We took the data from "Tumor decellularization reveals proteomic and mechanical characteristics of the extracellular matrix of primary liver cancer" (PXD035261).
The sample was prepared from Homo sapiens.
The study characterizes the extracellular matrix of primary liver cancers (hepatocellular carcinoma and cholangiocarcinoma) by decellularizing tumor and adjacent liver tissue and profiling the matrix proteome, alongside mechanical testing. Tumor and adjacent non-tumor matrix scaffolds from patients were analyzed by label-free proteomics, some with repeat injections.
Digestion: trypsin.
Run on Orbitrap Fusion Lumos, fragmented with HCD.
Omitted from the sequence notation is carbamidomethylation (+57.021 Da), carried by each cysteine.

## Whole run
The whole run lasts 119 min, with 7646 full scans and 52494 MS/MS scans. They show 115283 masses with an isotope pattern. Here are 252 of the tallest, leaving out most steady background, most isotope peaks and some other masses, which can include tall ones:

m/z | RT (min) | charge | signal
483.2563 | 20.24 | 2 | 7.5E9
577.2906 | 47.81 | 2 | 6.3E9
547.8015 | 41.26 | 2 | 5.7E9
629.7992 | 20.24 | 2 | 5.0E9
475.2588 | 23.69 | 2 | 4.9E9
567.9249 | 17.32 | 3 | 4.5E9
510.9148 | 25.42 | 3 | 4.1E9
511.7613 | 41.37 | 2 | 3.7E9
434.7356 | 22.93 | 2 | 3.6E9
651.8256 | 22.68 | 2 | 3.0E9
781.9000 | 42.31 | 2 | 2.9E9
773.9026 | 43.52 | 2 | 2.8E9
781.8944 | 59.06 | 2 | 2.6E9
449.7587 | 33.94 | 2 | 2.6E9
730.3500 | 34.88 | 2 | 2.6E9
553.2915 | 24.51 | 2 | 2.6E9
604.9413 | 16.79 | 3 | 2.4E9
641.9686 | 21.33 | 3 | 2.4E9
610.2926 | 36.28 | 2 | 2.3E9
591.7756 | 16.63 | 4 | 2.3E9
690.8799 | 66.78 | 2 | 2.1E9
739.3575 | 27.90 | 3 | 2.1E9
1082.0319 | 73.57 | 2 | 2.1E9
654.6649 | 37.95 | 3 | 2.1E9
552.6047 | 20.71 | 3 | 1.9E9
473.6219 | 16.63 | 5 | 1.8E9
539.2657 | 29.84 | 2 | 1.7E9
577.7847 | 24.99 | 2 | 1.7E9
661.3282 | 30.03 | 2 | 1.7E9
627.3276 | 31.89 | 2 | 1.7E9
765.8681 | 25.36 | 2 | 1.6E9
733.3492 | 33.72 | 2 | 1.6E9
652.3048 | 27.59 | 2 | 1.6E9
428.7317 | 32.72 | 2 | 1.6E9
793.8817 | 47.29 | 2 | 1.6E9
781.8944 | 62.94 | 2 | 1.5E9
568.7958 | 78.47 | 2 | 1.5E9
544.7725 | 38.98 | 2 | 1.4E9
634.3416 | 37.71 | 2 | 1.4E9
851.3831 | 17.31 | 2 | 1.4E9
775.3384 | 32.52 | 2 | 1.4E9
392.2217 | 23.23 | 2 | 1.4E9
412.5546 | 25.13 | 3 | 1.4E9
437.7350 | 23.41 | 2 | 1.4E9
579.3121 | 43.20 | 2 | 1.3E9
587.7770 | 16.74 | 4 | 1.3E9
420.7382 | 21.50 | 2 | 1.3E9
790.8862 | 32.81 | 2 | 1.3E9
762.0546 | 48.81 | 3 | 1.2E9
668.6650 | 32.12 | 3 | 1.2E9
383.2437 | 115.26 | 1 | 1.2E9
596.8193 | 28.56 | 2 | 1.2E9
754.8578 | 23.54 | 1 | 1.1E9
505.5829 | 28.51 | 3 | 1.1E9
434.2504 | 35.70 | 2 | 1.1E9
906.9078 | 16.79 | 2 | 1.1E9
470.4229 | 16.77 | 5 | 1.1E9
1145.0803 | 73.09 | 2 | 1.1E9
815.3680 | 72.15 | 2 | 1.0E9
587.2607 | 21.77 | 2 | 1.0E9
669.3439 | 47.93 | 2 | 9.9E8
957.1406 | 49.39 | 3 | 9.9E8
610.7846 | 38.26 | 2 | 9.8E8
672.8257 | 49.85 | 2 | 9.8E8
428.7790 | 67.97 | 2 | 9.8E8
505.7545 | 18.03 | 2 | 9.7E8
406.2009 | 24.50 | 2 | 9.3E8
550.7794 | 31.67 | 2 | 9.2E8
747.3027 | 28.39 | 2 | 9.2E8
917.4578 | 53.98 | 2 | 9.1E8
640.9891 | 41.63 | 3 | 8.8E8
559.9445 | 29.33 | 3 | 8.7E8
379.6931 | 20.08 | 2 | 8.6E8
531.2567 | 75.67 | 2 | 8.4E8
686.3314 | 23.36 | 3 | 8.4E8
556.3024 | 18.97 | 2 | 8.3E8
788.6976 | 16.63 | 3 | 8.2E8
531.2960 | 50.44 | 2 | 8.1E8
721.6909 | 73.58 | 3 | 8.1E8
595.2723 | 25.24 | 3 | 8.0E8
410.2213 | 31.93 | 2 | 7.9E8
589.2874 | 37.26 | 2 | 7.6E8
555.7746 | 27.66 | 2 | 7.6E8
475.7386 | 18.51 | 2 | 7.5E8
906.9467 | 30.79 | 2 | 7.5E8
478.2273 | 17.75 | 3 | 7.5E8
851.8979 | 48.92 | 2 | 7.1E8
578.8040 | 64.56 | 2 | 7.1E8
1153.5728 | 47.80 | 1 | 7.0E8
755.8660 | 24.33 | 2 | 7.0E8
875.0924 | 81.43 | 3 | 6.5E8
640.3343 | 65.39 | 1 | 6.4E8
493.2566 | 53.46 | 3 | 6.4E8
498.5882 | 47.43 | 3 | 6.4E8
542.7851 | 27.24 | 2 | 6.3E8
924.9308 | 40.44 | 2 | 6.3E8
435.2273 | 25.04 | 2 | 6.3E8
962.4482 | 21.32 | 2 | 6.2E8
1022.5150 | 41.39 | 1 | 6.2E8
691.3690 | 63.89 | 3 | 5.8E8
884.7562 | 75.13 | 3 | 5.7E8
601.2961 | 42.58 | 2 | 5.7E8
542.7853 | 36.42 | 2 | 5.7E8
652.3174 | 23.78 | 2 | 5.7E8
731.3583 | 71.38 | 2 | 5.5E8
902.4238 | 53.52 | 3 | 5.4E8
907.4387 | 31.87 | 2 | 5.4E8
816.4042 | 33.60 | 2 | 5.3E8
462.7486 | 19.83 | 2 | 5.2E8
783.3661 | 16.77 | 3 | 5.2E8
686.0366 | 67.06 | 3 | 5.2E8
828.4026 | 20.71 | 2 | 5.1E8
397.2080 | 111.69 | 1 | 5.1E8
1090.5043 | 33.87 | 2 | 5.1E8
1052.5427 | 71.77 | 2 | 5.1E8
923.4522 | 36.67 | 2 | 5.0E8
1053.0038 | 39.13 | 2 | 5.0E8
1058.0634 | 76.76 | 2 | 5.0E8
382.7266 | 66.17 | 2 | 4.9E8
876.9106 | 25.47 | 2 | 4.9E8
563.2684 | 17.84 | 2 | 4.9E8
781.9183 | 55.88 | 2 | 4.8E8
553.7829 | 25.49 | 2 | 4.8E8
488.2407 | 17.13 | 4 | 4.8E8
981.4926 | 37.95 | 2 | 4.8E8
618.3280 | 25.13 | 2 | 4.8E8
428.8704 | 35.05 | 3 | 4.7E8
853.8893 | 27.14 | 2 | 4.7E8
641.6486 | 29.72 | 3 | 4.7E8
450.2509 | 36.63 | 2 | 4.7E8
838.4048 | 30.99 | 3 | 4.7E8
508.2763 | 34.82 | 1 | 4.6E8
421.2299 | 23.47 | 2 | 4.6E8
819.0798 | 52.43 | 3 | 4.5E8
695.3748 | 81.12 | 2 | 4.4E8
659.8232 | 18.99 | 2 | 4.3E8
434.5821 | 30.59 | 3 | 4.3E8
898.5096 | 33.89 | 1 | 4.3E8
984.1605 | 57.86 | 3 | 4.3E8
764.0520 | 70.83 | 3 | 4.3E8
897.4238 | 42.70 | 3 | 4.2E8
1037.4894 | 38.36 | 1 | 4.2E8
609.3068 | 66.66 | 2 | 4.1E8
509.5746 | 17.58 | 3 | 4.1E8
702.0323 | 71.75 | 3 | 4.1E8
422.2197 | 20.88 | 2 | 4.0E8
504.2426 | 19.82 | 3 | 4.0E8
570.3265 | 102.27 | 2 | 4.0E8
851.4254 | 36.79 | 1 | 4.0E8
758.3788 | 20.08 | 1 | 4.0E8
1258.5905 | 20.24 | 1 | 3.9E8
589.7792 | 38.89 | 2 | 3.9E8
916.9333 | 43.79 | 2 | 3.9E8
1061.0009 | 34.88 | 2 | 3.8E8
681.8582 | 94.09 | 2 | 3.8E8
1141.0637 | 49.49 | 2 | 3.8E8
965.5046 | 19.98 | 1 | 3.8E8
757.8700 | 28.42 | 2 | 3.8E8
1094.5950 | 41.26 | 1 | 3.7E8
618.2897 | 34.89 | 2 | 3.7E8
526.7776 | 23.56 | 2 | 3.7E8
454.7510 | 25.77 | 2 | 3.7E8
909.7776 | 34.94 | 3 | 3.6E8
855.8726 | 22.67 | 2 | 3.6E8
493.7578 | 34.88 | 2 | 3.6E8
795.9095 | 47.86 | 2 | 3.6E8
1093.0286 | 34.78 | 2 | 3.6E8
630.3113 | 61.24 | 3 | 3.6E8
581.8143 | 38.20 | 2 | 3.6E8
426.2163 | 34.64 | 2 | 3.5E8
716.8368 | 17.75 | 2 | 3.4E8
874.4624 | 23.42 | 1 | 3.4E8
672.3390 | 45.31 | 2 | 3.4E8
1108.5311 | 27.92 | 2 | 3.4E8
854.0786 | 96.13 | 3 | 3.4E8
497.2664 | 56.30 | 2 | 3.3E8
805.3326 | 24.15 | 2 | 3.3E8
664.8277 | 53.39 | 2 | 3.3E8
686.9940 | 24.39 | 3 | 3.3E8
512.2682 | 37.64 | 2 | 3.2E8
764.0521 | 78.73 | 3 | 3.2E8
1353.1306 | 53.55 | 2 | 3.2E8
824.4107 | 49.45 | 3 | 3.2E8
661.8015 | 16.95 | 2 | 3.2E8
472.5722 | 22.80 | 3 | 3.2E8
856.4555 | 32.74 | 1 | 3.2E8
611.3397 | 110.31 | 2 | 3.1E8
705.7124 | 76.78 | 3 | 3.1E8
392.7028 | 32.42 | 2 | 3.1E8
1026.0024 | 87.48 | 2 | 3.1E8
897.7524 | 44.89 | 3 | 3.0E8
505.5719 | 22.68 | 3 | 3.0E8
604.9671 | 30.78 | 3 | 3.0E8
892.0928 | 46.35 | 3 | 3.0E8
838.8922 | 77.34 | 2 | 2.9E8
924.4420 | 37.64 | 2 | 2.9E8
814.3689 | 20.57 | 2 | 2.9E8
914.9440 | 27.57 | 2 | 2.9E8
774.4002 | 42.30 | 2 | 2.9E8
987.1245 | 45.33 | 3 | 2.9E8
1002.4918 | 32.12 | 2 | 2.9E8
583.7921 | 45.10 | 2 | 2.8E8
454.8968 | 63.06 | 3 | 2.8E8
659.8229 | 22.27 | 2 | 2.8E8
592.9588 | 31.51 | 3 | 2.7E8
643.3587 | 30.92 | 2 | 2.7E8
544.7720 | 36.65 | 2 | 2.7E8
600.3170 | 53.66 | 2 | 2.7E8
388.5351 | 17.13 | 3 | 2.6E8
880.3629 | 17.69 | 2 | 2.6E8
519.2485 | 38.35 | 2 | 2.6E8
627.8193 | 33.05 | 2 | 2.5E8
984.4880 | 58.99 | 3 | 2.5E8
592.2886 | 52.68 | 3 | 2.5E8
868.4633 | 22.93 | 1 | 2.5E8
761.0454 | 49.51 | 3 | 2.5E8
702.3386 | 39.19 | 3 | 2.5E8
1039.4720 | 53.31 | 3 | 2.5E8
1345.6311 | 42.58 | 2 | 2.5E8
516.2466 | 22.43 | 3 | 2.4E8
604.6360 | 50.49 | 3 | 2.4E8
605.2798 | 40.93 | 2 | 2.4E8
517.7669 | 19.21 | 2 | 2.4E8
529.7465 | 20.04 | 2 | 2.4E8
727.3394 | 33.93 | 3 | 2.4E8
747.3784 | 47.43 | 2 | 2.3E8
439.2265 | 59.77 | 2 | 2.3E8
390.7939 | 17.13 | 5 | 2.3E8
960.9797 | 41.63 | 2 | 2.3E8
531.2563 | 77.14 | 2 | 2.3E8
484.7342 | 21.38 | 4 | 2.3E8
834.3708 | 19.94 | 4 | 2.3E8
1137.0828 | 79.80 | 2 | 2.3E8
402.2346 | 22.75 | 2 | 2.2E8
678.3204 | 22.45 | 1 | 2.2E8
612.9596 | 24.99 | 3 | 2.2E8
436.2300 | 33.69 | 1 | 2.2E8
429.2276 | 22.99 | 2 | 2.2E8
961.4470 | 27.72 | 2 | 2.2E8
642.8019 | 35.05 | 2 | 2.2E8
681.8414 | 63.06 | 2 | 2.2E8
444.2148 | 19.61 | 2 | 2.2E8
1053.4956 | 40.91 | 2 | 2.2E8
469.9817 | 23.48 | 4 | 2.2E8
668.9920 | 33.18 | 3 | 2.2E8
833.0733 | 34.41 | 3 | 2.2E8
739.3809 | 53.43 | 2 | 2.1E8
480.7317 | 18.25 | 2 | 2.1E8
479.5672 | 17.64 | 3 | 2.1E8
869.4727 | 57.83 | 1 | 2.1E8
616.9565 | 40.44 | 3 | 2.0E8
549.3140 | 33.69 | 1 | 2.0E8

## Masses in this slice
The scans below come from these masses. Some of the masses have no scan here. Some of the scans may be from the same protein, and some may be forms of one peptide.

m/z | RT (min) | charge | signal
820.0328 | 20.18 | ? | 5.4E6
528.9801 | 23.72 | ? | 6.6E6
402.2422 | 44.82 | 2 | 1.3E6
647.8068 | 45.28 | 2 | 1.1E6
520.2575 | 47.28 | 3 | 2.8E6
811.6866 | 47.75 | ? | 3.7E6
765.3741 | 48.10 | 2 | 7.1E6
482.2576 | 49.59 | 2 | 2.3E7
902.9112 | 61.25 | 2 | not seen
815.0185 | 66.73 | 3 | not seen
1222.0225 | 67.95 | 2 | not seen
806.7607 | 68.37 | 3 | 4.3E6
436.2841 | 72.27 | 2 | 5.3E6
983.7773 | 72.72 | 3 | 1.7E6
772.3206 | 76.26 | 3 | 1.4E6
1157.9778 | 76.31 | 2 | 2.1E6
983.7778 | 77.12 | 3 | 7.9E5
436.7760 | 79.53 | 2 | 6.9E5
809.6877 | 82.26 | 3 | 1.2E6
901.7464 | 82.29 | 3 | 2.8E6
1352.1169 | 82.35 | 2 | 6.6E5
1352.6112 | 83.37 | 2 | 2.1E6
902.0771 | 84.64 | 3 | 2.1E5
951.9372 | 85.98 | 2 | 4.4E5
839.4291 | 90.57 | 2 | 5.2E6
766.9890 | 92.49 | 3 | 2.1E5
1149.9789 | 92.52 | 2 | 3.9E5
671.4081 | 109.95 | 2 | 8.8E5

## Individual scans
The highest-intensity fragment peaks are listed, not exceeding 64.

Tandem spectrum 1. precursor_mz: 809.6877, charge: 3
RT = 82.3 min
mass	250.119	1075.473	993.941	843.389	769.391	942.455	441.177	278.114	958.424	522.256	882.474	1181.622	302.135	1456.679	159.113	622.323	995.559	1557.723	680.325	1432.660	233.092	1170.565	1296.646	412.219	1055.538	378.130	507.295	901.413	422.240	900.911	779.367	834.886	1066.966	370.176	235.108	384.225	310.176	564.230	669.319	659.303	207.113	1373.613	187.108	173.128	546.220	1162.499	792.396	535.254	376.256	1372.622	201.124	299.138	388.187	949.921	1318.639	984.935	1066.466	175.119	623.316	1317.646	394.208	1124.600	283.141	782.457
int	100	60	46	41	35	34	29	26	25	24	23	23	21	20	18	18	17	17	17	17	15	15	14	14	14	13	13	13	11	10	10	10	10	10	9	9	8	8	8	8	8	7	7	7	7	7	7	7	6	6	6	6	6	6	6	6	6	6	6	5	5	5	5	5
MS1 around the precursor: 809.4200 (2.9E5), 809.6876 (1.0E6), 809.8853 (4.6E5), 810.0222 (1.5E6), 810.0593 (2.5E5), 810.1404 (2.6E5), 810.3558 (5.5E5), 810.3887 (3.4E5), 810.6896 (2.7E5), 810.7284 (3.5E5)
Assigned peaks:
* 207.113 = YA-CO internal
* 235.108 = YA internal
* 250.119 = a2
* 278.114 = b2
* 376.256 = y3
* 441.177 = b3
* 507.295 = y4
* 622.323 = y5
* 769.391 = y6
* 779.367 = y13^2
* 834.886 = y14-NH3^2
* 843.389 = y14^2
* 882.474 = y7
* 900.911 = y15^2
* 901.413 = y15^2 iso1
* 958.424 = y16^2
* 984.935 = y17-H2O^2
* 993.941 = y17^2
* 995.559 = y8
* 1066.466 = y18-H2O^2
* 1066.966 = y18-NH3^2
* 1075.473 = y18^2
* 1124.600 = y9
* 1181.622 = y10
* 1296.646 = y11
* 1456.679 = y12
* 1557.723 = y13
Best match: NYYADN[Deamidated]QTCDGELLFN[Deamidated]MTKK (prob. 70%); alternatively NYYADNQ[Deamidated]TCDGELLFN[Deamidated]MTKK (prob. 25%)
These differ only in where the modification sits.

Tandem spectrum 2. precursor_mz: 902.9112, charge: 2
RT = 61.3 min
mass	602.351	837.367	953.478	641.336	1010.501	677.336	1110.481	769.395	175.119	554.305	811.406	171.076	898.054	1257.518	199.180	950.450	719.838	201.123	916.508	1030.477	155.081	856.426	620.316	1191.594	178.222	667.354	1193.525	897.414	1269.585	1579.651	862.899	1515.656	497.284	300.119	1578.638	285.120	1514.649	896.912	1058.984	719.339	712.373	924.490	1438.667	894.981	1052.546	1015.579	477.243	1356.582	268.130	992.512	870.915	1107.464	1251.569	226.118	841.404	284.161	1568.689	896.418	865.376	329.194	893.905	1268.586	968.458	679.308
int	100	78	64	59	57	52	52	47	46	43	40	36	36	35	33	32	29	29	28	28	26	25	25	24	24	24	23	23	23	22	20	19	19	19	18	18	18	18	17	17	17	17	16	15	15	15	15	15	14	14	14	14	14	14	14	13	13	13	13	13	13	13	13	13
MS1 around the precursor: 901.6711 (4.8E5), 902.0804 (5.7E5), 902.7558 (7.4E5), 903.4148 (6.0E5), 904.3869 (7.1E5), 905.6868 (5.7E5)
Assigned peaks:
* 175.119 = y1
* 199.180 = a2
* 620.316 = y5
* 677.336 = y6
* 837.367 = y7
* 870.915 = parent-CH4SO^2
* 893.905 = parent-H2O^2
* 950.450 = y8
* 968.458 = b8
* 1110.481 = y9
* 1193.525 = y10-CH4SO
* 1257.518 = y10
* 1356.582 = y11-CH4SO
* 1514.649 = y13-CH4SO
* 1515.656 = y13-CH4SO iso1
* 1578.638 = y13
* 1579.651 = y13 iso1
Best match: LIGTYM[Oxidation]CICGPGYQR (prob. 99%)

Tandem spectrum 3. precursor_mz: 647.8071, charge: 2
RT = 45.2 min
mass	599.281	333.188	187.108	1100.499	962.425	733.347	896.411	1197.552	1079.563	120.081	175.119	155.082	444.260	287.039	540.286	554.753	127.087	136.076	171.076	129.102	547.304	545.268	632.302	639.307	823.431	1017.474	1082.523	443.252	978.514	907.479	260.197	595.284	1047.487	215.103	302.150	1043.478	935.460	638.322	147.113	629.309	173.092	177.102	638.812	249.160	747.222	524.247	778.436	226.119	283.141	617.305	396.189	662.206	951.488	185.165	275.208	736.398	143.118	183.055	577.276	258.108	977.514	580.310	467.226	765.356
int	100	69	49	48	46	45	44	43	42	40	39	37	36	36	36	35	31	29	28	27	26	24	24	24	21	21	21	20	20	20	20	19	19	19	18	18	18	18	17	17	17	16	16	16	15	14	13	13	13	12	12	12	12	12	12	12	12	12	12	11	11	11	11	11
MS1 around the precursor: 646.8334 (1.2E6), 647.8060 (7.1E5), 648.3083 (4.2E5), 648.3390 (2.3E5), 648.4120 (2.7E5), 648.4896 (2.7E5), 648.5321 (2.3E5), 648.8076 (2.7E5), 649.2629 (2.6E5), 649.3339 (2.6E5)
Assigned peaks:
* 120.081 = F immonium
* 136.076 = Y immonium
* 175.119 = y1
* 177.102 = b2-H2O
* 302.150 = PGF internal
* 333.188 = y3
* 545.268 = y5
* 599.281 = y11^2
* 632.302 = y6
* 733.347 = y7
* 896.411 = y8
* 962.425 = b9
* 1043.478 = y9
* 1100.499 = y10
* 1197.552 = y11
Best match: PPGFYTSPDGTR (prob. 99%)

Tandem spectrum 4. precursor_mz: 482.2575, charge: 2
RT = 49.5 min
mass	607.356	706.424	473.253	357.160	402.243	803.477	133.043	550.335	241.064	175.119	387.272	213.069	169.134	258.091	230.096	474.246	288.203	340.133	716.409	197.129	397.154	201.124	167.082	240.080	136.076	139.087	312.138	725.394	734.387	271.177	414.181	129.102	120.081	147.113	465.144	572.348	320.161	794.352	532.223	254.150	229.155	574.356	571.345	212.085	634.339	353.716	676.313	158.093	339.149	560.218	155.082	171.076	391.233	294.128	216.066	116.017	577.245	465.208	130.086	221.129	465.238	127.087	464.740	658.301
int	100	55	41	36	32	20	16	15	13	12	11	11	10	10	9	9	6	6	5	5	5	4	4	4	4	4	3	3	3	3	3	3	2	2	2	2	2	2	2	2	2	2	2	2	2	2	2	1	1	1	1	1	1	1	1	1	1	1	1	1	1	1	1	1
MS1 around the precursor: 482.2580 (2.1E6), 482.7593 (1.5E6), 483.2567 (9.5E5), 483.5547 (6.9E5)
Assigned peaks:
* 133.043 = a1
* 136.076 = Y immonium
* 158.093 = y1-NH3
* 169.134 = PV-CO internal
* 175.119 = y1
* 197.129 = PV internal
* 230.096 = a2
* 240.080 = b2-H2O
* 254.150 = PVG internal
* 258.091 = b2
* 271.177 = y2-NH3
* 288.203 = y2
* 320.161 = VGY internal
* 339.149 = b3-H2O
* 353.716 = y6^2
* 357.160 = b3
* 387.272 = y3
* 402.243 = y7^2
* 414.181 = b4
* 473.253 = parent-H2O^2
* 550.335 = y4
* 577.245 = b5
* 607.356 = y5
* 658.301 = b6-H2O
* 676.313 = b6
* 706.424 = y6
* 803.477 = y7
Best match: CPVGYVLR (prob. 99%)

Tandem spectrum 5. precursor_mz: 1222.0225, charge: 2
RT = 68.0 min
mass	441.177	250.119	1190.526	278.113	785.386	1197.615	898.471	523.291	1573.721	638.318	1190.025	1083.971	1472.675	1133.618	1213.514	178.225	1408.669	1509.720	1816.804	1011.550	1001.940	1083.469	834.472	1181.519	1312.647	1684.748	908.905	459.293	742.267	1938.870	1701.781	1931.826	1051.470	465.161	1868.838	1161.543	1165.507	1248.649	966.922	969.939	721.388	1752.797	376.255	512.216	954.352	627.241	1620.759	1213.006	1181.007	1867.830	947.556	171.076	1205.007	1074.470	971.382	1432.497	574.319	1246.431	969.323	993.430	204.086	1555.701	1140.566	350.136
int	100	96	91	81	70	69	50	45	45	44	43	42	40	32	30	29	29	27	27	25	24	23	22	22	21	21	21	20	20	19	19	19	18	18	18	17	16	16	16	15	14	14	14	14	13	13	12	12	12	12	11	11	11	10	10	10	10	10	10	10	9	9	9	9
Assigned peaks:
* 250.119 = a2
* 278.113 = b2
* 350.136 = YAD internal
* 376.255 = y3
* 441.177 = b3
* 459.293 = y4-CH4SO
* 465.161 = YADN[Deamidated] internal
* 512.216 = b4
* 523.291 = y4
* 574.319 = y5-CH4SO
* 627.241 = b5
* 638.318 = y5
* 721.388 = y6-CH4SO
* 742.267 = b6
* 785.386 = y6
* 834.472 = y7-CH4SO
* 898.471 = y7
* 908.905 = y15^2
* 947.556 = y8-CH4SO
* 954.352 = b8-NH3
* 969.939 = y17-CH4SO^2
* 971.382 = b8
* 993.430 = y17-NH3^2
* 1001.940 = y17^2
* 1011.550 = y8
* 1051.470 = y18-CH4SO^2
* 1074.470 = y18-H2O^2
* 1083.469 = y18^2
* 1083.971 = y18^2 iso1
* 1133.618 = y10-CH4SO
* 1190.025 = parent-CH4SO^2
* 1190.526 = parent-CH4SO^2 iso1
* 1197.615 = y10
* 1213.514 = parent-NH3^2
* 1246.431 = b10
* 1248.649 = y11-CH4SO
* 1312.647 = y11
* 1408.669 = y12-CH4SO
* 1432.497 = b12
* 1472.675 = y12
* 1509.720 = y13-CH4SO
* 1555.701 = y13-H2O
* 1573.721 = y13
* 1684.748 = y14-NH3
* 1701.781 = y14
* 1816.804 = y15
* 1867.830 = y16-CH4SO
* 1868.838 = y16-CH4SO iso1
* 1931.826 = y16
* 1938.870 = y17-CH4SO
Best match: NYYADN[Deamidated]QTCDGELLFN[Deamidated]M[Oxidation]TKK (prob. 99%)

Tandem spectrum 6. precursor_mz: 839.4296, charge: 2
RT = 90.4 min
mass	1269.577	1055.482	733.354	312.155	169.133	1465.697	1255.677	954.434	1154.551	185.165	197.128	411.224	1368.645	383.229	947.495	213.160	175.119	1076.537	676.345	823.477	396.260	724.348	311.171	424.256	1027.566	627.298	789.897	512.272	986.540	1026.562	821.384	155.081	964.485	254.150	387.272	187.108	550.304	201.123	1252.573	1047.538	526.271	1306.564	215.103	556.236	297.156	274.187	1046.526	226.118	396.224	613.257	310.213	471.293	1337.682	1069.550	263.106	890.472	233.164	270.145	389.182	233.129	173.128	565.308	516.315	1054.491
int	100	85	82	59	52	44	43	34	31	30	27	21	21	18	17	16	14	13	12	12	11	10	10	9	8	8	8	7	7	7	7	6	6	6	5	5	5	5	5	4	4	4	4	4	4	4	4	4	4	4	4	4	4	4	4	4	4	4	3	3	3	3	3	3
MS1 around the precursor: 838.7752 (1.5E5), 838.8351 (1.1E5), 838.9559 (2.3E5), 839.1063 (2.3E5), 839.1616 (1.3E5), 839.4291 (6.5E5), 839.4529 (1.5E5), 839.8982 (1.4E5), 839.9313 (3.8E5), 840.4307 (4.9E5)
Assigned peaks:
* 169.133 = PV-CO internal
* 173.128 = VT-CO internal
* 175.119 = y1
* 185.165 = a2
* 187.108 = VN[Deamidated]-CO internal
* 197.128 = PV internal
* 201.123 = VT internal
* 213.160 = b2
* 215.103 = VN[Deamidated] internal
* 274.187 = y2
* 310.213 = b3
* 312.155 = PVN[Deamidated] internal
* 387.272 = y3
* 411.224 = PVN[Deamidated]V internal
* 512.272 = PVN[Deamidated]VT internal
* 516.315 = y4
* 627.298 = PVN[Deamidated]VTD internal
* 676.345 = y5
* 724.348 = y12-H2O^2
* 733.354 = y12^2
* 789.897 = y13^2
* 954.434 = y7
* 1055.482 = y8
* 1154.551 = y9
* 1269.577 = y10
* 1368.645 = y11
* 1465.697 = y12
Best match: VLPVN[Deamidated]VTDYCQ[Deamidated]LVR (prob. 99%)

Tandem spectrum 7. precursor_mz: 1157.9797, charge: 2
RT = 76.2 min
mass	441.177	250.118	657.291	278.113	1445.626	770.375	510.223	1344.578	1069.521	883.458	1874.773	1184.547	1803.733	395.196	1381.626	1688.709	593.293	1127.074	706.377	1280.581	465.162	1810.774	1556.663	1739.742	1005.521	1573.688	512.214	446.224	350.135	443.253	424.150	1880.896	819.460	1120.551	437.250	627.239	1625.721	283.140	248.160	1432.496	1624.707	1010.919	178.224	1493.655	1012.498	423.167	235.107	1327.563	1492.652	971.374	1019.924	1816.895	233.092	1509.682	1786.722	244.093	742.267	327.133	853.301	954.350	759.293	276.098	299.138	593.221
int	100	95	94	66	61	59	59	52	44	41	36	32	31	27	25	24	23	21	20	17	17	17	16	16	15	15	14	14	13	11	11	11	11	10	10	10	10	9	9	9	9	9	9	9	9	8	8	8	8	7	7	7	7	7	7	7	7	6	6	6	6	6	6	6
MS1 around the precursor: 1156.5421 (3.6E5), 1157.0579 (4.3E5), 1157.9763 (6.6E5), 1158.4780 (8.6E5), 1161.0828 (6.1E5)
Relative to scan 5, this peptide measures about 128.09 Da lighter. The peaks in common include that scan's b2, b3, b4, b5, b6, b8 and b12. Moved by the same mass: scan 5's y4 to 395.196 (y3 here), y5 to 510.223 (y4 here), y6 to 657.291 (y5 here), y7 to 770.375 (y6 here), y8 to 883.458 (y7 here).
Assigned peaks:
* 235.107 = YA internal
* 244.093 = N[Deamidated]Q internal
* 248.160 = y2
* 250.118 = a2
* 278.113 = b2
* 299.138 = YY-CO internal
* 327.133 = YY internal
* 350.135 = YAD internal
* 395.196 = y3
* 423.167 = b3-H2O
* 424.150 = b3-NH3
* 441.177 = b3
* 446.224 = y4-CH4SO
* 465.162 = YADN[Deamidated] internal
* 510.223 = y4
* 512.214 = b4
* 593.293 = y5-CH4SO
* 627.239 = b5
* 657.291 = y5
* 706.377 = y6-CH4SO
* 742.267 = b6
* 770.375 = y6
* 819.460 = y7-CH4SO
* 853.301 = b7-NH3
* 883.458 = y7
* 954.350 = b8-NH3
* 971.374 = b8
* 1005.521 = y9-CH4SO
* 1010.919 = y17-NH3^2
* 1012.498 = y8
* 1069.521 = y9
* 1120.551 = y10-CH4SO
* 1184.547 = y10
* 1280.581 = y11-CH4SO
* 1327.563 = y11-NH3
* 1344.578 = y11
* 1381.626 = y12-CH4SO
* 1432.496 = b12
* 1445.626 = y12
* 1509.682 = y13-CH4SO
* 1556.663 = y13-NH3
* 1573.688 = y13
* 1624.707 = y14-CH4SO
* 1625.721 = y14-CH4SO iso1
* 1688.709 = y14
* 1739.742 = y15-CH4SO
* 1786.722 = y15-NH3
* 1803.733 = y15
* 1810.774 = y16-CH4SO
* 1874.773 = y16
Best match: NYYADN[Deamidated]QTCDGELLFN[Deamidated]M[Oxidation]TK (prob. 99%)

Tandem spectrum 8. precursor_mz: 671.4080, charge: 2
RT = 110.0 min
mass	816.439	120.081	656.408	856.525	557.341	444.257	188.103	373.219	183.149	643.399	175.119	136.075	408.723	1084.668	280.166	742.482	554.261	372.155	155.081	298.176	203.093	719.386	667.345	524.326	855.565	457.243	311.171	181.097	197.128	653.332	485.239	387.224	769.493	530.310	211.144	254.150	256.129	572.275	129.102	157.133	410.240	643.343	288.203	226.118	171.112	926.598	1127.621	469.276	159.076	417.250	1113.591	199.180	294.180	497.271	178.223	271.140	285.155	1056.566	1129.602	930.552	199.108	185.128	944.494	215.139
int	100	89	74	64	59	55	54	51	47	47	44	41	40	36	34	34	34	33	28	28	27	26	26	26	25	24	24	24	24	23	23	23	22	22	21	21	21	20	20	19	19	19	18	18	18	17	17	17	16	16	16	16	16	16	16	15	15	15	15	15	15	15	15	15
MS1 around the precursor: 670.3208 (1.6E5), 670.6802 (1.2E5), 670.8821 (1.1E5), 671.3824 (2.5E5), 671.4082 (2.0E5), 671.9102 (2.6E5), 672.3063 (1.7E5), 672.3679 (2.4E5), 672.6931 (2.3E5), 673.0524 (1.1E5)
Assigned peaks:
* 159.076 = b2
* 175.119 = y1
* 742.482 = y6
* 855.565 = y7
* 926.598 = y8
* 1084.668 = y10
Best match: SAVGTAILLELVR (prob. 90%)

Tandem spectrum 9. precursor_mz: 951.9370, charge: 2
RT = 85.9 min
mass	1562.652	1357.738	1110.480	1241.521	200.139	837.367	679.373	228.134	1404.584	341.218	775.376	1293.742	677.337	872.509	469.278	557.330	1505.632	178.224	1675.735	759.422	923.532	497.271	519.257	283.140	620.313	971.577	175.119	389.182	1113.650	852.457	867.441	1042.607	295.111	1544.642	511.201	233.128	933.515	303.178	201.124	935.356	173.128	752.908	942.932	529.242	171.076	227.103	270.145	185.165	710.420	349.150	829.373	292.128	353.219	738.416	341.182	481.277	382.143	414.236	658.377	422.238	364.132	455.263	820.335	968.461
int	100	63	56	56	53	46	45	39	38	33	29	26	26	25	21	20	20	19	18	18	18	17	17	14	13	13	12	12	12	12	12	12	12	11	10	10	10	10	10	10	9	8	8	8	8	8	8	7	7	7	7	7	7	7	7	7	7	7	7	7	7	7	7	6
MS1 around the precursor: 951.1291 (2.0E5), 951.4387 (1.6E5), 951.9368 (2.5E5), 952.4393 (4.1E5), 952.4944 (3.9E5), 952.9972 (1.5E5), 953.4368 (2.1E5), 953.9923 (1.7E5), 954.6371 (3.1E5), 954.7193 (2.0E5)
Relative to scan 2, the neutral mass is about 98.05 Da heavier. The peaks in common include that scan's y1, y5, y6, y7 and y9.
Assigned peaks:
* 175.119 = y1
* 200.139 = a2
* 228.134 = b2
* 292.128 = YQ internal
* 295.111 = YM internal
* 303.178 = y2
* 341.218 = b3
* 349.150 = GYQ internal
* 481.277 = b5-H2O
* 620.313 = y5
* 677.337 = y6
* 775.376 = b7-H2O
* 820.335 = y7-NH3
* 829.373 = y14-H2O^2
* 837.367 = y7
* 942.932 = parent-H2O^2
* 1110.480 = y9
* 1241.521 = y10
* 1404.584 = y11
* 1505.632 = y12
* 1544.642 = y13-H2O
* 1562.652 = y13
* 1675.735 = y14
Best match: NLIGTYMCICGPGYQR (prob. 99%)

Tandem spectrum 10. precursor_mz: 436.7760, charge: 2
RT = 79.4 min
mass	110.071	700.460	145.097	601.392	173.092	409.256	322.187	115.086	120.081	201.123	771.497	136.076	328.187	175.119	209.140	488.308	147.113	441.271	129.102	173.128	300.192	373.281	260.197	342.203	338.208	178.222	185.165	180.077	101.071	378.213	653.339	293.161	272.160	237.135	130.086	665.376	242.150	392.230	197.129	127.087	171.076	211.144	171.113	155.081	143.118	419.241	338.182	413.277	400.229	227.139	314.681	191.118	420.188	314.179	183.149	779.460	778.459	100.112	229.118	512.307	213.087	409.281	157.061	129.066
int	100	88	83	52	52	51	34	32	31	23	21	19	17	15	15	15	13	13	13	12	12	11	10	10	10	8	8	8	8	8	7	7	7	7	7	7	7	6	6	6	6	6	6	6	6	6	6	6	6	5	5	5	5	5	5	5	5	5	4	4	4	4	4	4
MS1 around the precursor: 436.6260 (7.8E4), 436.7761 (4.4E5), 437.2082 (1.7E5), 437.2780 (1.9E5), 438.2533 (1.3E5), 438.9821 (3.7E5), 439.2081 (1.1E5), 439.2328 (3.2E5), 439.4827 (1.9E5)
Assigned peaks:
* 129.102 = y1-H2O
* 130.086 = y1-NH3
* 147.113 = y1
* 260.197 = y2
* 272.160 = b3
* 373.281 = y3
* 601.392 = y5
* 771.497 = y7
Best match: TGIQ[Deamidated]VLLK (prob. 75%)

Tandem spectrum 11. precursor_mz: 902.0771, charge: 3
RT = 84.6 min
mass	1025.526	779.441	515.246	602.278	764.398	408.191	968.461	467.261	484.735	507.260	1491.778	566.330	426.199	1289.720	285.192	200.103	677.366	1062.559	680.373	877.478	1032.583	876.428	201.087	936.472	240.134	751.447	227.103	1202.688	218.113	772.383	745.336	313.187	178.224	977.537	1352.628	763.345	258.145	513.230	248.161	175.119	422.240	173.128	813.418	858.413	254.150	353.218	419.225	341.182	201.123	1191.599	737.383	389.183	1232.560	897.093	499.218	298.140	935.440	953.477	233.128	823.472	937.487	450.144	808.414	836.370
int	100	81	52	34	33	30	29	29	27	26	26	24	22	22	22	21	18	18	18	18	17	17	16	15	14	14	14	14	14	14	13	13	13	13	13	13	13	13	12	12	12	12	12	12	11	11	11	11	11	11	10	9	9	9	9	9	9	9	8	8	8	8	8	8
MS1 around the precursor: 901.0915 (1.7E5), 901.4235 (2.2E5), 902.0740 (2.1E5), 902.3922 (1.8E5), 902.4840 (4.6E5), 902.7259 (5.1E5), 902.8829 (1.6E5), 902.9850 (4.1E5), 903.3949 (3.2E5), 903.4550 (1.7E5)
Assigned peaks:
* 248.161 = y2
* 408.191 = y3
* 507.260 = y4
* 677.366 = y6
* 745.336 = b7-H2O
* 763.345 = b7
* 764.398 = y7
* 858.413 = b8-H2O
* 876.428 = b8
* 877.478 = y8
* 1062.559 = y10
* 1191.599 = y11
Best match: TGPCFTVISNQM[Oxidation]CQ[Deamidated]GQLSGIVCTK at M+1 (prob. 30%); alternatively TGPCFTVISN[Deamidated]QM[Oxidation]CQ[Deamidated]GQLSGIVCTK (prob. 25%); alternatively TGPCFTVISNQ[Deamidated]M[Oxidation]CQ[Deamidated]GQLSGIVCTK (prob. 25%); alternatively TGPCFTVISN[Deamidated]QM[Oxidation]CQGQLSGIVCTK at M+1 (prob. 5%)

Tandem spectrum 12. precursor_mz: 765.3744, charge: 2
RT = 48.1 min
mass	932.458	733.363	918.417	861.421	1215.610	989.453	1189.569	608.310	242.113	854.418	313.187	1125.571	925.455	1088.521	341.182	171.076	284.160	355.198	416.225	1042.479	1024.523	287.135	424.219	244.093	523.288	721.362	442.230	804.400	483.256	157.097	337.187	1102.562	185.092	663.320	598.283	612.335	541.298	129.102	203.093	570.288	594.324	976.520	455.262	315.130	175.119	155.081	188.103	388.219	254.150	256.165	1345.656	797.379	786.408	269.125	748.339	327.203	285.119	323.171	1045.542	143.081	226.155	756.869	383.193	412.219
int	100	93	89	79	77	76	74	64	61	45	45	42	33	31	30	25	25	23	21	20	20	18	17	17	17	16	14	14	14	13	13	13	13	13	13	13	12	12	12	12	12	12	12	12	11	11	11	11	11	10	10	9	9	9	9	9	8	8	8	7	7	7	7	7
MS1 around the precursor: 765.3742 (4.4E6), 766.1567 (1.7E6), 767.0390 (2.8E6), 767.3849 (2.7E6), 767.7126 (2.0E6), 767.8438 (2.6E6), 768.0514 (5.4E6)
Assigned peaks:
* 157.097 = a2
* 175.119 = y1
* 185.092 = b2
* 242.113 = b3
* 254.150 = PGV internal
* 313.187 = a4
* 323.171 = b4-H2O
* 341.182 = b4
* 355.198 = PGVT internal
* 424.219 = b5-H2O
* 442.230 = b5
* 523.288 = b6-H2O
* 541.298 = b6
* 594.324 = b7-H2O
* 612.335 = b7
* 756.869 = parent-NH3^2
* 854.418 = y7-CH4SO
* 918.417 = y7
* 925.455 = y8-CH4SO
* 989.453 = y8
* 1024.523 = y9-CH4SO
* 1088.521 = y9
* 1125.571 = y10-CH4SO
* 1189.569 = y10
* 1345.656 = y12
Best match: SPGVTVAPEM[Oxidation]CPIR (prob. 75%); alternatively SPGVTVAPEMCP[Oxidation]IR (prob. 10%); alternatively SPGVTVAP[Oxidation]EMCPIR (prob. 10%)
These differ only in where the modification sits.

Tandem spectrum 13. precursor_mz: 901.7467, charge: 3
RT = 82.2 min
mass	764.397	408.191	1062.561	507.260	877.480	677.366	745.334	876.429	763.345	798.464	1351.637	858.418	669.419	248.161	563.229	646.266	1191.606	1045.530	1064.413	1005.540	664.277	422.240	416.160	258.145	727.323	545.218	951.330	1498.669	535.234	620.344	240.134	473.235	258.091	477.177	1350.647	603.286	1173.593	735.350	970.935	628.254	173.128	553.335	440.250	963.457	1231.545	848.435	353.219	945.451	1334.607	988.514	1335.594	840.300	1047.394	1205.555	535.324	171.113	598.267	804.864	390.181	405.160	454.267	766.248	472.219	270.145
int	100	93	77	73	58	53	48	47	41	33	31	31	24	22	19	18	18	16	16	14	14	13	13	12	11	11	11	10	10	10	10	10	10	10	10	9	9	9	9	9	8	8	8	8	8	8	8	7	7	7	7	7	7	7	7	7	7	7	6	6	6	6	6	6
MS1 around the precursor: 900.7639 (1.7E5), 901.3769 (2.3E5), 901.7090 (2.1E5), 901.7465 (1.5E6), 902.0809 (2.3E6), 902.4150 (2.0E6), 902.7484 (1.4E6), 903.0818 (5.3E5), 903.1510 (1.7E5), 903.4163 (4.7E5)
Assigned peaks:
* 171.113 = GI internal
* 240.134 = LSG-H2O internal
* 248.161 = y2
* 258.091 = PC internal
* 258.145 = LSG internal
* 390.181 = y3-H2O
* 405.160 = PCF internal
* 408.191 = y3
* 416.160 = b4
* 477.177 = SNQM[Oxidation] internal
* 507.260 = y4
* 535.234 = a5
* 545.218 = b5-H2O
* 563.229 = b5
* 620.344 = y5
* 646.266 = b6-H2O
* 664.277 = b6
* 677.366 = y6
* 735.350 = a7
* 745.334 = b7-H2O
* 763.345 = b7
* 764.397 = y7
* 804.864 = y14-H2O^2
* 848.435 = a8
* 858.418 = b8-H2O
* 876.429 = b8
* 877.480 = y8
* 945.451 = b9-H2O
* 963.457 = b9
* 988.514 = y9-NH3
* 1005.540 = y9
* 1045.530 = y10-NH3
* 1062.561 = y10
* 1173.593 = y11-H2O
* 1191.606 = y11
* 1205.555 = b11
* 1351.637 = y12
* 1498.669 = y13
Best match: TGPCFTVISNQM[Oxidation]CQ[Deamidated]GQLSGIVCTK (prob. 99%)

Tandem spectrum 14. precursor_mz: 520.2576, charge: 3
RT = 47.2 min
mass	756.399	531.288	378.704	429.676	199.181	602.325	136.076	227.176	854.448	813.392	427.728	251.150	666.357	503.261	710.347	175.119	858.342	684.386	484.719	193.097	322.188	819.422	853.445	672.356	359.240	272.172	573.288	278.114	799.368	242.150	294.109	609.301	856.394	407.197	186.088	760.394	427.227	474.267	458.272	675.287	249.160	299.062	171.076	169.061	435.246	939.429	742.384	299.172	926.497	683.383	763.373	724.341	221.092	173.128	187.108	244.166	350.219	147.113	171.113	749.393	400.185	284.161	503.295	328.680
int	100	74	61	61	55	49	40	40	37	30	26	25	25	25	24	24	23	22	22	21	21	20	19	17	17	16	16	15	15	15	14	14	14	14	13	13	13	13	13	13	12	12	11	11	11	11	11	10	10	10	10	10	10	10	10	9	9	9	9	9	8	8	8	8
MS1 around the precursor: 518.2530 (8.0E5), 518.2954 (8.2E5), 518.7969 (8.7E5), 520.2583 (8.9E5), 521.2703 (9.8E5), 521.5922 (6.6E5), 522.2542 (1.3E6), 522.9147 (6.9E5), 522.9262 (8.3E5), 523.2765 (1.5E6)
Assigned peaks:
* 136.076 = Y immonium
* 175.119 = y1
* 251.150 = b2
* 350.219 = b3
* 359.240 = y3
* 474.267 = y4
* 531.288 = y5
* 602.325 = y6
* 742.384 = y8-H2O
* 760.394 = y8
* 799.368 = b7
* 856.394 = b8
* 939.429 = b9-H2O
Best match: LHVGNYN[Deamidated]GTAGDALR (prob. 80%); alternatively LHVGN[Deamidated]YNGTAGDALR (prob. 15%)
These differ only in where the modification sits.

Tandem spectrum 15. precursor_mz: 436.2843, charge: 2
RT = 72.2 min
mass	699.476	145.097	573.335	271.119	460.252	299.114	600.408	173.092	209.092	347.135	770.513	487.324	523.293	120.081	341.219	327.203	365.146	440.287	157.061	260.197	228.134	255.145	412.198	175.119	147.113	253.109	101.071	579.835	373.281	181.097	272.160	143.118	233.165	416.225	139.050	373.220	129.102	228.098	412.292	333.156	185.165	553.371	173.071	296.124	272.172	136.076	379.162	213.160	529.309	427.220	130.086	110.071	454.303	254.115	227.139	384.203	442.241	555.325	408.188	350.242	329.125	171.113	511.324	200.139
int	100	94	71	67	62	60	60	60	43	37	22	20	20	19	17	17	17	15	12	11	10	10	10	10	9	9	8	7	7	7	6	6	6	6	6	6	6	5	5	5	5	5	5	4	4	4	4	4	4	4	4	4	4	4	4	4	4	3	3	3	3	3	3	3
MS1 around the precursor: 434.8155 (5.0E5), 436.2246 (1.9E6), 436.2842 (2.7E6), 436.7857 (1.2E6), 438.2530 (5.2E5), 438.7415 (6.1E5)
Assigned peaks:
* 101.071 = Q immonium
* 129.102 = y1-H2O
* 130.086 = y1-NH3
* 147.113 = y1
* 260.197 = y2
* 272.160 = b3
* 373.281 = y3
* 600.408 = y5
* 770.513 = y7
Best match: TGIQVLLK (prob. 75%); alternatively ASLLNIIK (prob. 15%)
The evidence is split between these peptides.

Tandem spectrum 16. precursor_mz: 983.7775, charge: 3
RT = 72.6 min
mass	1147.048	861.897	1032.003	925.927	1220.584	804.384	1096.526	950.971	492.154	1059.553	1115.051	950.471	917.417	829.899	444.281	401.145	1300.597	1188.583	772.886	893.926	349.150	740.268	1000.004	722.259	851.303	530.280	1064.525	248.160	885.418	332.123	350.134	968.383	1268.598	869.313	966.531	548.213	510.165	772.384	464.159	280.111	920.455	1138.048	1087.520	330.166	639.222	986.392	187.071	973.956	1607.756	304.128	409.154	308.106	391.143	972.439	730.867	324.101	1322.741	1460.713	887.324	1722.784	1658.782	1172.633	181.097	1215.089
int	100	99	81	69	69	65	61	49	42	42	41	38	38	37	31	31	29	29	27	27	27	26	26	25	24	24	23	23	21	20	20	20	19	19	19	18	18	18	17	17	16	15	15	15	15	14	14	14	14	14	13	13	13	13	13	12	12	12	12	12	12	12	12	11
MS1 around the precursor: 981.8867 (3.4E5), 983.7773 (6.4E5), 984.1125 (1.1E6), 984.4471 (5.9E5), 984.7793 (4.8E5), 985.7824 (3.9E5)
Assigned peaks:
* 187.071 = b2
* 248.160 = y2
* 280.111 = CF-CO internal
* 308.106 = CF internal
* 324.101 = YC internal
* 330.166 = TEV internal
* 332.123 = b3-H2O
* 350.134 = b3
* 391.143 = CFT-H2O internal
* 409.154 = CFT internal
* 444.281 = y4
* 492.154 = b4-H2O
* 510.165 = b4
* 530.280 = y10^2
* 639.222 = b5-H2O
* 730.867 = y13^2
* 740.268 = b6-H2O
* 772.384 = y14-CH4SO^2
* 772.886 = y14-CH4SO^2 iso1
* 804.384 = y14^2
* 829.899 = y15-CH4SO^2
* 861.897 = y15^2
* 869.313 = b7-H2O
* 887.324 = b7
* 893.926 = y16-CH4SO^2
* 917.417 = y16-NH3^2
* 925.927 = y16^2
* 968.383 = b8-H2O
* 973.956 = y17-NH3^2
* 986.392 = b8
* 1000.004 = y18-CH4SO^2
* 1032.003 = y18^2
* 1059.553 = y10
* 1064.525 = y19-CH4SO^2
* 1087.520 = y19-H2O^2
* 1096.526 = y19^2
* 1115.051 = y20-CH4SO^2
* 1138.048 = y20-H2O^2
* 1147.048 = y20^2
* 1172.633 = y11
* 1188.583 = y21-CH4SO^2
* 1220.584 = y21^2
* 1268.598 = y22-CH4SO^2
* 1300.597 = y22^2
* 1460.713 = y13
* 1607.756 = y14
* 1658.782 = y15-CH4SO
* 1722.784 = y15
Best match: EGYCFTEVLQN[Deamidated]M[Oxidation]CQIGSSNRNPVTK (prob. 99%)

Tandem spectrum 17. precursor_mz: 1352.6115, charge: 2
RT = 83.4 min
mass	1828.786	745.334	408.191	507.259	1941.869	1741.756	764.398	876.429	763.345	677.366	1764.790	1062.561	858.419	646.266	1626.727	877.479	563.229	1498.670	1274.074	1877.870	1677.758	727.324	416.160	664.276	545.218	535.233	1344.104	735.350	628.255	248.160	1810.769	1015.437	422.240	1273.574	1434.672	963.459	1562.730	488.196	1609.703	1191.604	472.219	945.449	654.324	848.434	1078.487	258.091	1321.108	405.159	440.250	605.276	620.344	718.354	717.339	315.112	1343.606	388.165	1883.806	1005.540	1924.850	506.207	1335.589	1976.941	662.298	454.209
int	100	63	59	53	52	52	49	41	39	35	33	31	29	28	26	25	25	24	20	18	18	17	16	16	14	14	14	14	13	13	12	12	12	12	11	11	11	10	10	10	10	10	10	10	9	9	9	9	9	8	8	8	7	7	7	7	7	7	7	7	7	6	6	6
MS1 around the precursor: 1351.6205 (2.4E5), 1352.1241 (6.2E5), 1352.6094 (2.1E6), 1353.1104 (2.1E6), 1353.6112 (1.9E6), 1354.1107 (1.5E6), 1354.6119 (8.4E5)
Relative to scan 13, this peptide measures about 0.99 Da heavier. The peaks in common include scan 13's y5, y6, y7, y8, y9, y10, y11 and y13.
Assigned peaks:
* 248.160 = y2
* 258.091 = PC internal
* 315.112 = GPC internal
* 388.165 = a4
* 405.159 = PCF internal
* 408.191 = y3
* 416.160 = b4
* 506.207 = PCFT internal
* 507.259 = y4
* 535.233 = a5
* 545.218 = b5-H2O
* 563.229 = b5
* 605.276 = PCFTV internal
* 620.344 = y5
* 646.266 = b6-H2O
* 664.276 = b6
* 677.366 = y6
* 718.354 = PCFTVI internal
* 735.350 = a7
* 745.334 = b7-H2O
* 763.345 = b7
* 764.398 = y7
* 848.434 = a8
* 858.419 = b8-H2O
* 876.429 = b8
* 877.479 = y8
* 945.449 = b9-H2O
* 963.459 = b9
* 1005.540 = y9
* 1062.561 = y10
* 1078.487 = b10
* 1191.604 = y11
* 1273.574 = y22^2
* 1274.074 = y22^2 iso1
* 1343.606 = parent-H2O^2
* 1344.104 = parent-NH3^2
* 1434.672 = y13-CH4SO
* 1498.670 = y13
* 1562.730 = y14-CH4SO
* 1609.703 = y14-NH3
* 1626.727 = y14
* 1677.758 = y15-CH4SO
* 1741.756 = y15
* 1764.790 = y16-CH4SO
* 1810.769 = y16-H2O
* 1828.786 = y16
* 1877.870 = y17-CH4SO
* 1924.850 = y17-NH3
* 1941.869 = y17
* 1976.941 = y18-CH4SO
Best match: TGPCFTVISN[Deamidated]QM[Oxidation]CQ[Deamidated]GQLSGIVCTK (prob. 98%)

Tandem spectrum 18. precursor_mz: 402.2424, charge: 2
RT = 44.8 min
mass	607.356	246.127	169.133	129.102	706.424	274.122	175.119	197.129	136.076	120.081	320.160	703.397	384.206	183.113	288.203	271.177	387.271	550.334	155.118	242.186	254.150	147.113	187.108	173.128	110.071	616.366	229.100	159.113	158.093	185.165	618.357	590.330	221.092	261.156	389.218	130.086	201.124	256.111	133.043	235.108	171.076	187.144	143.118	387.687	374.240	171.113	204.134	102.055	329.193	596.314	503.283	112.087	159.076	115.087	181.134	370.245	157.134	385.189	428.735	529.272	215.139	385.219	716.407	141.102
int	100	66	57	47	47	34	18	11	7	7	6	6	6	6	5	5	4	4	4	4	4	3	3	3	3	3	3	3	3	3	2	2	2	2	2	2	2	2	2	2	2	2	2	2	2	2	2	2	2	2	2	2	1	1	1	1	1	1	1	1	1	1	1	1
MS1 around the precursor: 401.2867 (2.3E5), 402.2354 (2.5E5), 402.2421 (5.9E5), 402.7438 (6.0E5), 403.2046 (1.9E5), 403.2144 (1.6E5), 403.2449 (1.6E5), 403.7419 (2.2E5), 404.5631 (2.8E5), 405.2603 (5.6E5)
Relative to scan 4, this peptide measures about 160.03 Da lighter. The peaks in common include scan 4's y1, y2, y3, y4, y5 and y6. Moved by the same mass: that scan's b3 to 197.129 (b2 here), b4 to 254.150 (b3 here).
Assigned peaks:
* 112.087 = R-NH3 immonium
* 136.076 = Y immonium
* 158.093 = y1-NH3
* 169.133 = a2
* 175.119 = y1
* 197.129 = b2
* 221.092 = GY internal
* 254.150 = b3
* 271.177 = y2-NH3
* 288.203 = y2
* 320.160 = VGY internal
* 370.245 = y3-NH3
* 387.271 = y3
* 550.334 = y4
* 590.330 = y5-NH3
* 607.356 = y5
* 706.424 = y6
Best match: PVGYVLR (prob. 99%)

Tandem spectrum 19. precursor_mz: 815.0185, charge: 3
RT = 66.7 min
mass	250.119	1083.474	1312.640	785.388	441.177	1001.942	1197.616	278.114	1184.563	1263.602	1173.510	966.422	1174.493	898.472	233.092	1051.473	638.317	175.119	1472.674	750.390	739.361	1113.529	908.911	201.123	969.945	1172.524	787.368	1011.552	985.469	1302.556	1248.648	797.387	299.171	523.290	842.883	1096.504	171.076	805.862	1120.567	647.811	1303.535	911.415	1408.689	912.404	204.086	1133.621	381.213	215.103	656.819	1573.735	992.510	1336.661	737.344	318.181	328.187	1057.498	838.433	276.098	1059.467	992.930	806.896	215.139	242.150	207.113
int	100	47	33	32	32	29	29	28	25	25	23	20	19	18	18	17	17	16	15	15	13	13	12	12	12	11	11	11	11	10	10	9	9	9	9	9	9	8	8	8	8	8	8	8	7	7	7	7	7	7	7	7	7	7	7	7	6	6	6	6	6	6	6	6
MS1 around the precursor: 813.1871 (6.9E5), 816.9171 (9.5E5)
The same neutral mass as scan 5, at another charge. The peaks in common include that scan's y8, y10, y11, y12, y13, y15^2, y17^2 and y18^2.
Assigned peaks:
* 250.119 = a2
* 278.114 = b2
* 441.177 = b3
* 523.290 = y4
* 638.317 = y5
* 656.819 = y11^2
* 785.388 = y6
* 787.368 = y13^2
* 842.883 = y14-NH3^2
* 898.472 = y7
* 908.911 = y15^2
* 966.422 = y16^2
* 969.945 = y17-CH4SO^2
* 992.930 = y17-H2O^2
* 1001.942 = y17^2
* 1011.552 = y8
* 1051.473 = y18-CH4SO^2
* 1083.474 = y18^2
* 1133.621 = y10-CH4SO
* 1197.616 = y10
* 1248.648 = y11-CH4SO
* 1312.640 = y11
* 1472.674 = y12
* 1573.735 = y13
Best match: NYYADN[Deamidated]QTCDGELLFN[Deamidated]M[Oxidation]TKK (prob. 55%); alternatively NYYADNQ[Deamidated]TCDGELLFN[Deamidated]M[Oxidation]TKK (prob. 40%)
These differ only in where the modification sits.

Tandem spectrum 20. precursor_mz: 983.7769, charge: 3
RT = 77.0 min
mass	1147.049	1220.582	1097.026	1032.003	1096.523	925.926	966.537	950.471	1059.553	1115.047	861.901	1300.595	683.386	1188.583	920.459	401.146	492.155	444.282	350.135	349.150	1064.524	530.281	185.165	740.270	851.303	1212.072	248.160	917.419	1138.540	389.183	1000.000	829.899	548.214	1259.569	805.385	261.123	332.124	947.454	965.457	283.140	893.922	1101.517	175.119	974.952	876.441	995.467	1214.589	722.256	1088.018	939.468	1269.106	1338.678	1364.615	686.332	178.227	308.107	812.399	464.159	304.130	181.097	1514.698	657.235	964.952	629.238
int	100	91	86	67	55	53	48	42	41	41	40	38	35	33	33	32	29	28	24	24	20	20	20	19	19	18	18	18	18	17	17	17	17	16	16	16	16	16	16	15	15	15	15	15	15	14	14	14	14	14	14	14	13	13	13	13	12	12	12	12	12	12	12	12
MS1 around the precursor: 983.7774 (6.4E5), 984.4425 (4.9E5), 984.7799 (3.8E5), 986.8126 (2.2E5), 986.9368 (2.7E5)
Assigned peaks:
* 248.160 = y2
* 308.107 = CF internal
* 332.124 = b3-H2O
* 350.135 = b3
* 444.282 = y4
* 492.155 = b4-H2O
* 530.281 = y10^2
* 629.238 = a5
* 657.235 = b5
* 740.270 = b6-H2O
* 829.899 = y15-CH4SO^2
* 861.901 = y15^2
* 893.922 = y16-CH4SO^2
* 917.419 = y16-NH3^2
* 925.926 = y16^2
* 1000.000 = y18-CH4SO^2
* 1032.003 = y18^2
* 1059.553 = y10
* 1064.524 = y19-CH4SO^2
* 1088.018 = y19-NH3^2
* 1096.523 = y19^2
* 1097.026 = y19^2 iso1
* 1115.047 = y20-CH4SO^2
* 1138.540 = y20-NH3^2
* 1147.049 = y20^2
* 1188.583 = y21-CH4SO^2
* 1212.072 = y21-NH3^2
* 1220.582 = y21^2
* 1300.595 = y22^2
Best match: EGYCFTEVLQN[Deamidated]M[Oxidation]CQIGSSNRNPVTK (prob. 45%); alternatively EGYCFTEVLQNM[Oxidation]CQ[Deamidated]IGSSNRNPVTK (prob. 40%)
These differ only in where the modification sits.

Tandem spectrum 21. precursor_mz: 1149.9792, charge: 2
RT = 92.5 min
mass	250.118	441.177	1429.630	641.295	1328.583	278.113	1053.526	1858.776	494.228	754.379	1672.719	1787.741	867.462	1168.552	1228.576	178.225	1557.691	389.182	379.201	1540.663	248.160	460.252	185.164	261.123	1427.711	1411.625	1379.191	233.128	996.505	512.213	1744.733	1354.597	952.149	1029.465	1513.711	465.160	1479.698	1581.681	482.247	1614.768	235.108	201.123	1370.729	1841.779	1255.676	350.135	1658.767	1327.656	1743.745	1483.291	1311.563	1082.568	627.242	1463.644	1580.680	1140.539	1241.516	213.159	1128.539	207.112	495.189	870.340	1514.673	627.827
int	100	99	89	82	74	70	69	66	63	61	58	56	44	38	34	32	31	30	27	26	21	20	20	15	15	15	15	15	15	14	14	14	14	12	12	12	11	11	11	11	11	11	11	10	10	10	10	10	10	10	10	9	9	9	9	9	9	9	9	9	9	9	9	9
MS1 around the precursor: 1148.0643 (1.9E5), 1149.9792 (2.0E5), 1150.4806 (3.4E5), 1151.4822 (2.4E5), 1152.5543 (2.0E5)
Compared with scan 7, this peptide measures about 16.00 Da lighter. The peaks in common include scan 7's b2, b3, b4, b5 and y2. Moved by the same mass: that scan's y3 to 379.201, y4 to 494.228, y5 to 641.295, y6 to 754.379, y7 to 867.462.
Assigned peaks:
* 207.112 = YA-CO internal
* 235.108 = YA internal
* 248.160 = y2
* 250.118 = a2
* 278.113 = b2
* 350.135 = YAD internal
* 379.201 = y3
* 441.177 = b3
* 465.160 = YADN[Deamidated] internal
* 494.228 = y4
* 495.189 = b4-NH3
* 512.213 = b4
* 627.242 = b5
* 641.295 = y5
* 754.379 = y6
* 867.462 = y7
* 996.505 = y8
* 1053.526 = y9
* 1168.552 = y10
* 1311.563 = y11-NH3
* 1328.583 = y11
* 1411.625 = y12-H2O
* 1429.630 = y12
* 1540.663 = y13-NH3
* 1557.691 = y13
* 1672.719 = y14
* 1787.741 = y15
* 1858.776 = y16
Best match: NYYADN[Deamidated]QTCDGELLFN[Deamidated]MTK (prob. 95%)

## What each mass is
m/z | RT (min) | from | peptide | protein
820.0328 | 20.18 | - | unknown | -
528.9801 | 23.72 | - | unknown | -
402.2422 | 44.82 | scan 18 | PVGYVLR | FBN1
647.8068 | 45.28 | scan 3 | PPGFYTSPDGTR | FBN1
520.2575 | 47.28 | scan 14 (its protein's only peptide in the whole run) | LHVGNYN[Deamidated]GTAGDALR (site uncertain) | FGL2 (rests on one peptide)
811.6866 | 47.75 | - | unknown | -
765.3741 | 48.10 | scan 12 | SPGVTVAPEM[Oxidation]CPIR (site uncertain) | FBN1
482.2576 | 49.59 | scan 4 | CPVGYVLR | FBN1
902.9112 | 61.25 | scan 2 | LIGTYM[Oxidation]CICGPGYQR | FBN1
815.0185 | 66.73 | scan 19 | NYYADN[Deamidated]QTCDGELLFN[Deamidated]M[Oxidation]TKK (site uncertain) | FBN1
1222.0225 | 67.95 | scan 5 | NYYADN[Deamidated]QTCDGELLFN[Deamidated]M[Oxidation]TKK | FBN1
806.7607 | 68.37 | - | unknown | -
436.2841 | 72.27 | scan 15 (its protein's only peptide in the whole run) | TGIQVLLK (uncertain) | CLUH, if the peptide is right (rests on one peptide)
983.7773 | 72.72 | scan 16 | EGYCFTEVLQN[Deamidated]M[Oxidation]CQIGSSNRNPVTK | FBN1
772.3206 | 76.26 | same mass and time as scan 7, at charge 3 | NYYADN[Deamidated]QTCDGELLFN[Deamidated]M[Oxidation]TK | FBN1
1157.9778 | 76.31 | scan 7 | NYYADN[Deamidated]QTCDGELLFN[Deamidated]M[Oxidation]TK | FBN1
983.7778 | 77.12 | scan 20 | EGYCFTEVLQN[Deamidated]M[Oxidation]CQIGSSNRNPVTK (site uncertain) | FBN1
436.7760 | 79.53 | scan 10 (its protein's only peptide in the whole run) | TGIQ[Deamidated]VLLK (uncertain) | CLUH, if the peptide is right (rests on one peptide)
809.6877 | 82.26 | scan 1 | NYYADN[Deamidated]QTCDGELLFN[Deamidated]MTKK (site uncertain) | FBN1
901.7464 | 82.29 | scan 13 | TGPCFTVISNQM[Oxidation]CQ[Deamidated]GQLSGIVCTK | FBN1
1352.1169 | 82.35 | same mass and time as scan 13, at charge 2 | TGPCFTVISNQM[Oxidation]CQ[Deamidated]GQLSGIVCTK | FBN1
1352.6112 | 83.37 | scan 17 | TGPCFTVISN[Deamidated]QM[Oxidation]CQ[Deamidated]GQLSGIVCTK | FBN1
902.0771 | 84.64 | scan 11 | TGPCFTVISNQM[Oxidation]CQ[Deamidated]GQLSGIVCTK at M+1 (modification uncertain) | FBN1
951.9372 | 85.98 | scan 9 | NLIGTYMCICGPGYQR | FBN1
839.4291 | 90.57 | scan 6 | VLPVN[Deamidated]VTDYCQ[Deamidated]LVR | FBN1
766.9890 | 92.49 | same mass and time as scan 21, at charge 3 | NYYADN[Deamidated]QTCDGELLFN[Deamidated]MTK | FBN1
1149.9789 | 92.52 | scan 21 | NYYADN[Deamidated]QTCDGELLFN[Deamidated]MTK | FBN1
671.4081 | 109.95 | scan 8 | SAVGTAILLELVR | TFR2

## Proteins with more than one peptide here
- Scans 1, 2, 3, 4, 5, 6, 7, 9, 11, 12, 13, 16, 17, 18, 19, 20 and 21: 11 peptides of Fibrillin-1 (FBN1, P35555). These scans cover residues 183-206, 316-327, 367-380, 444-457, 1698-1717, 2232-2239, 2267-2282 and 2336-2360 of its 2871 residues.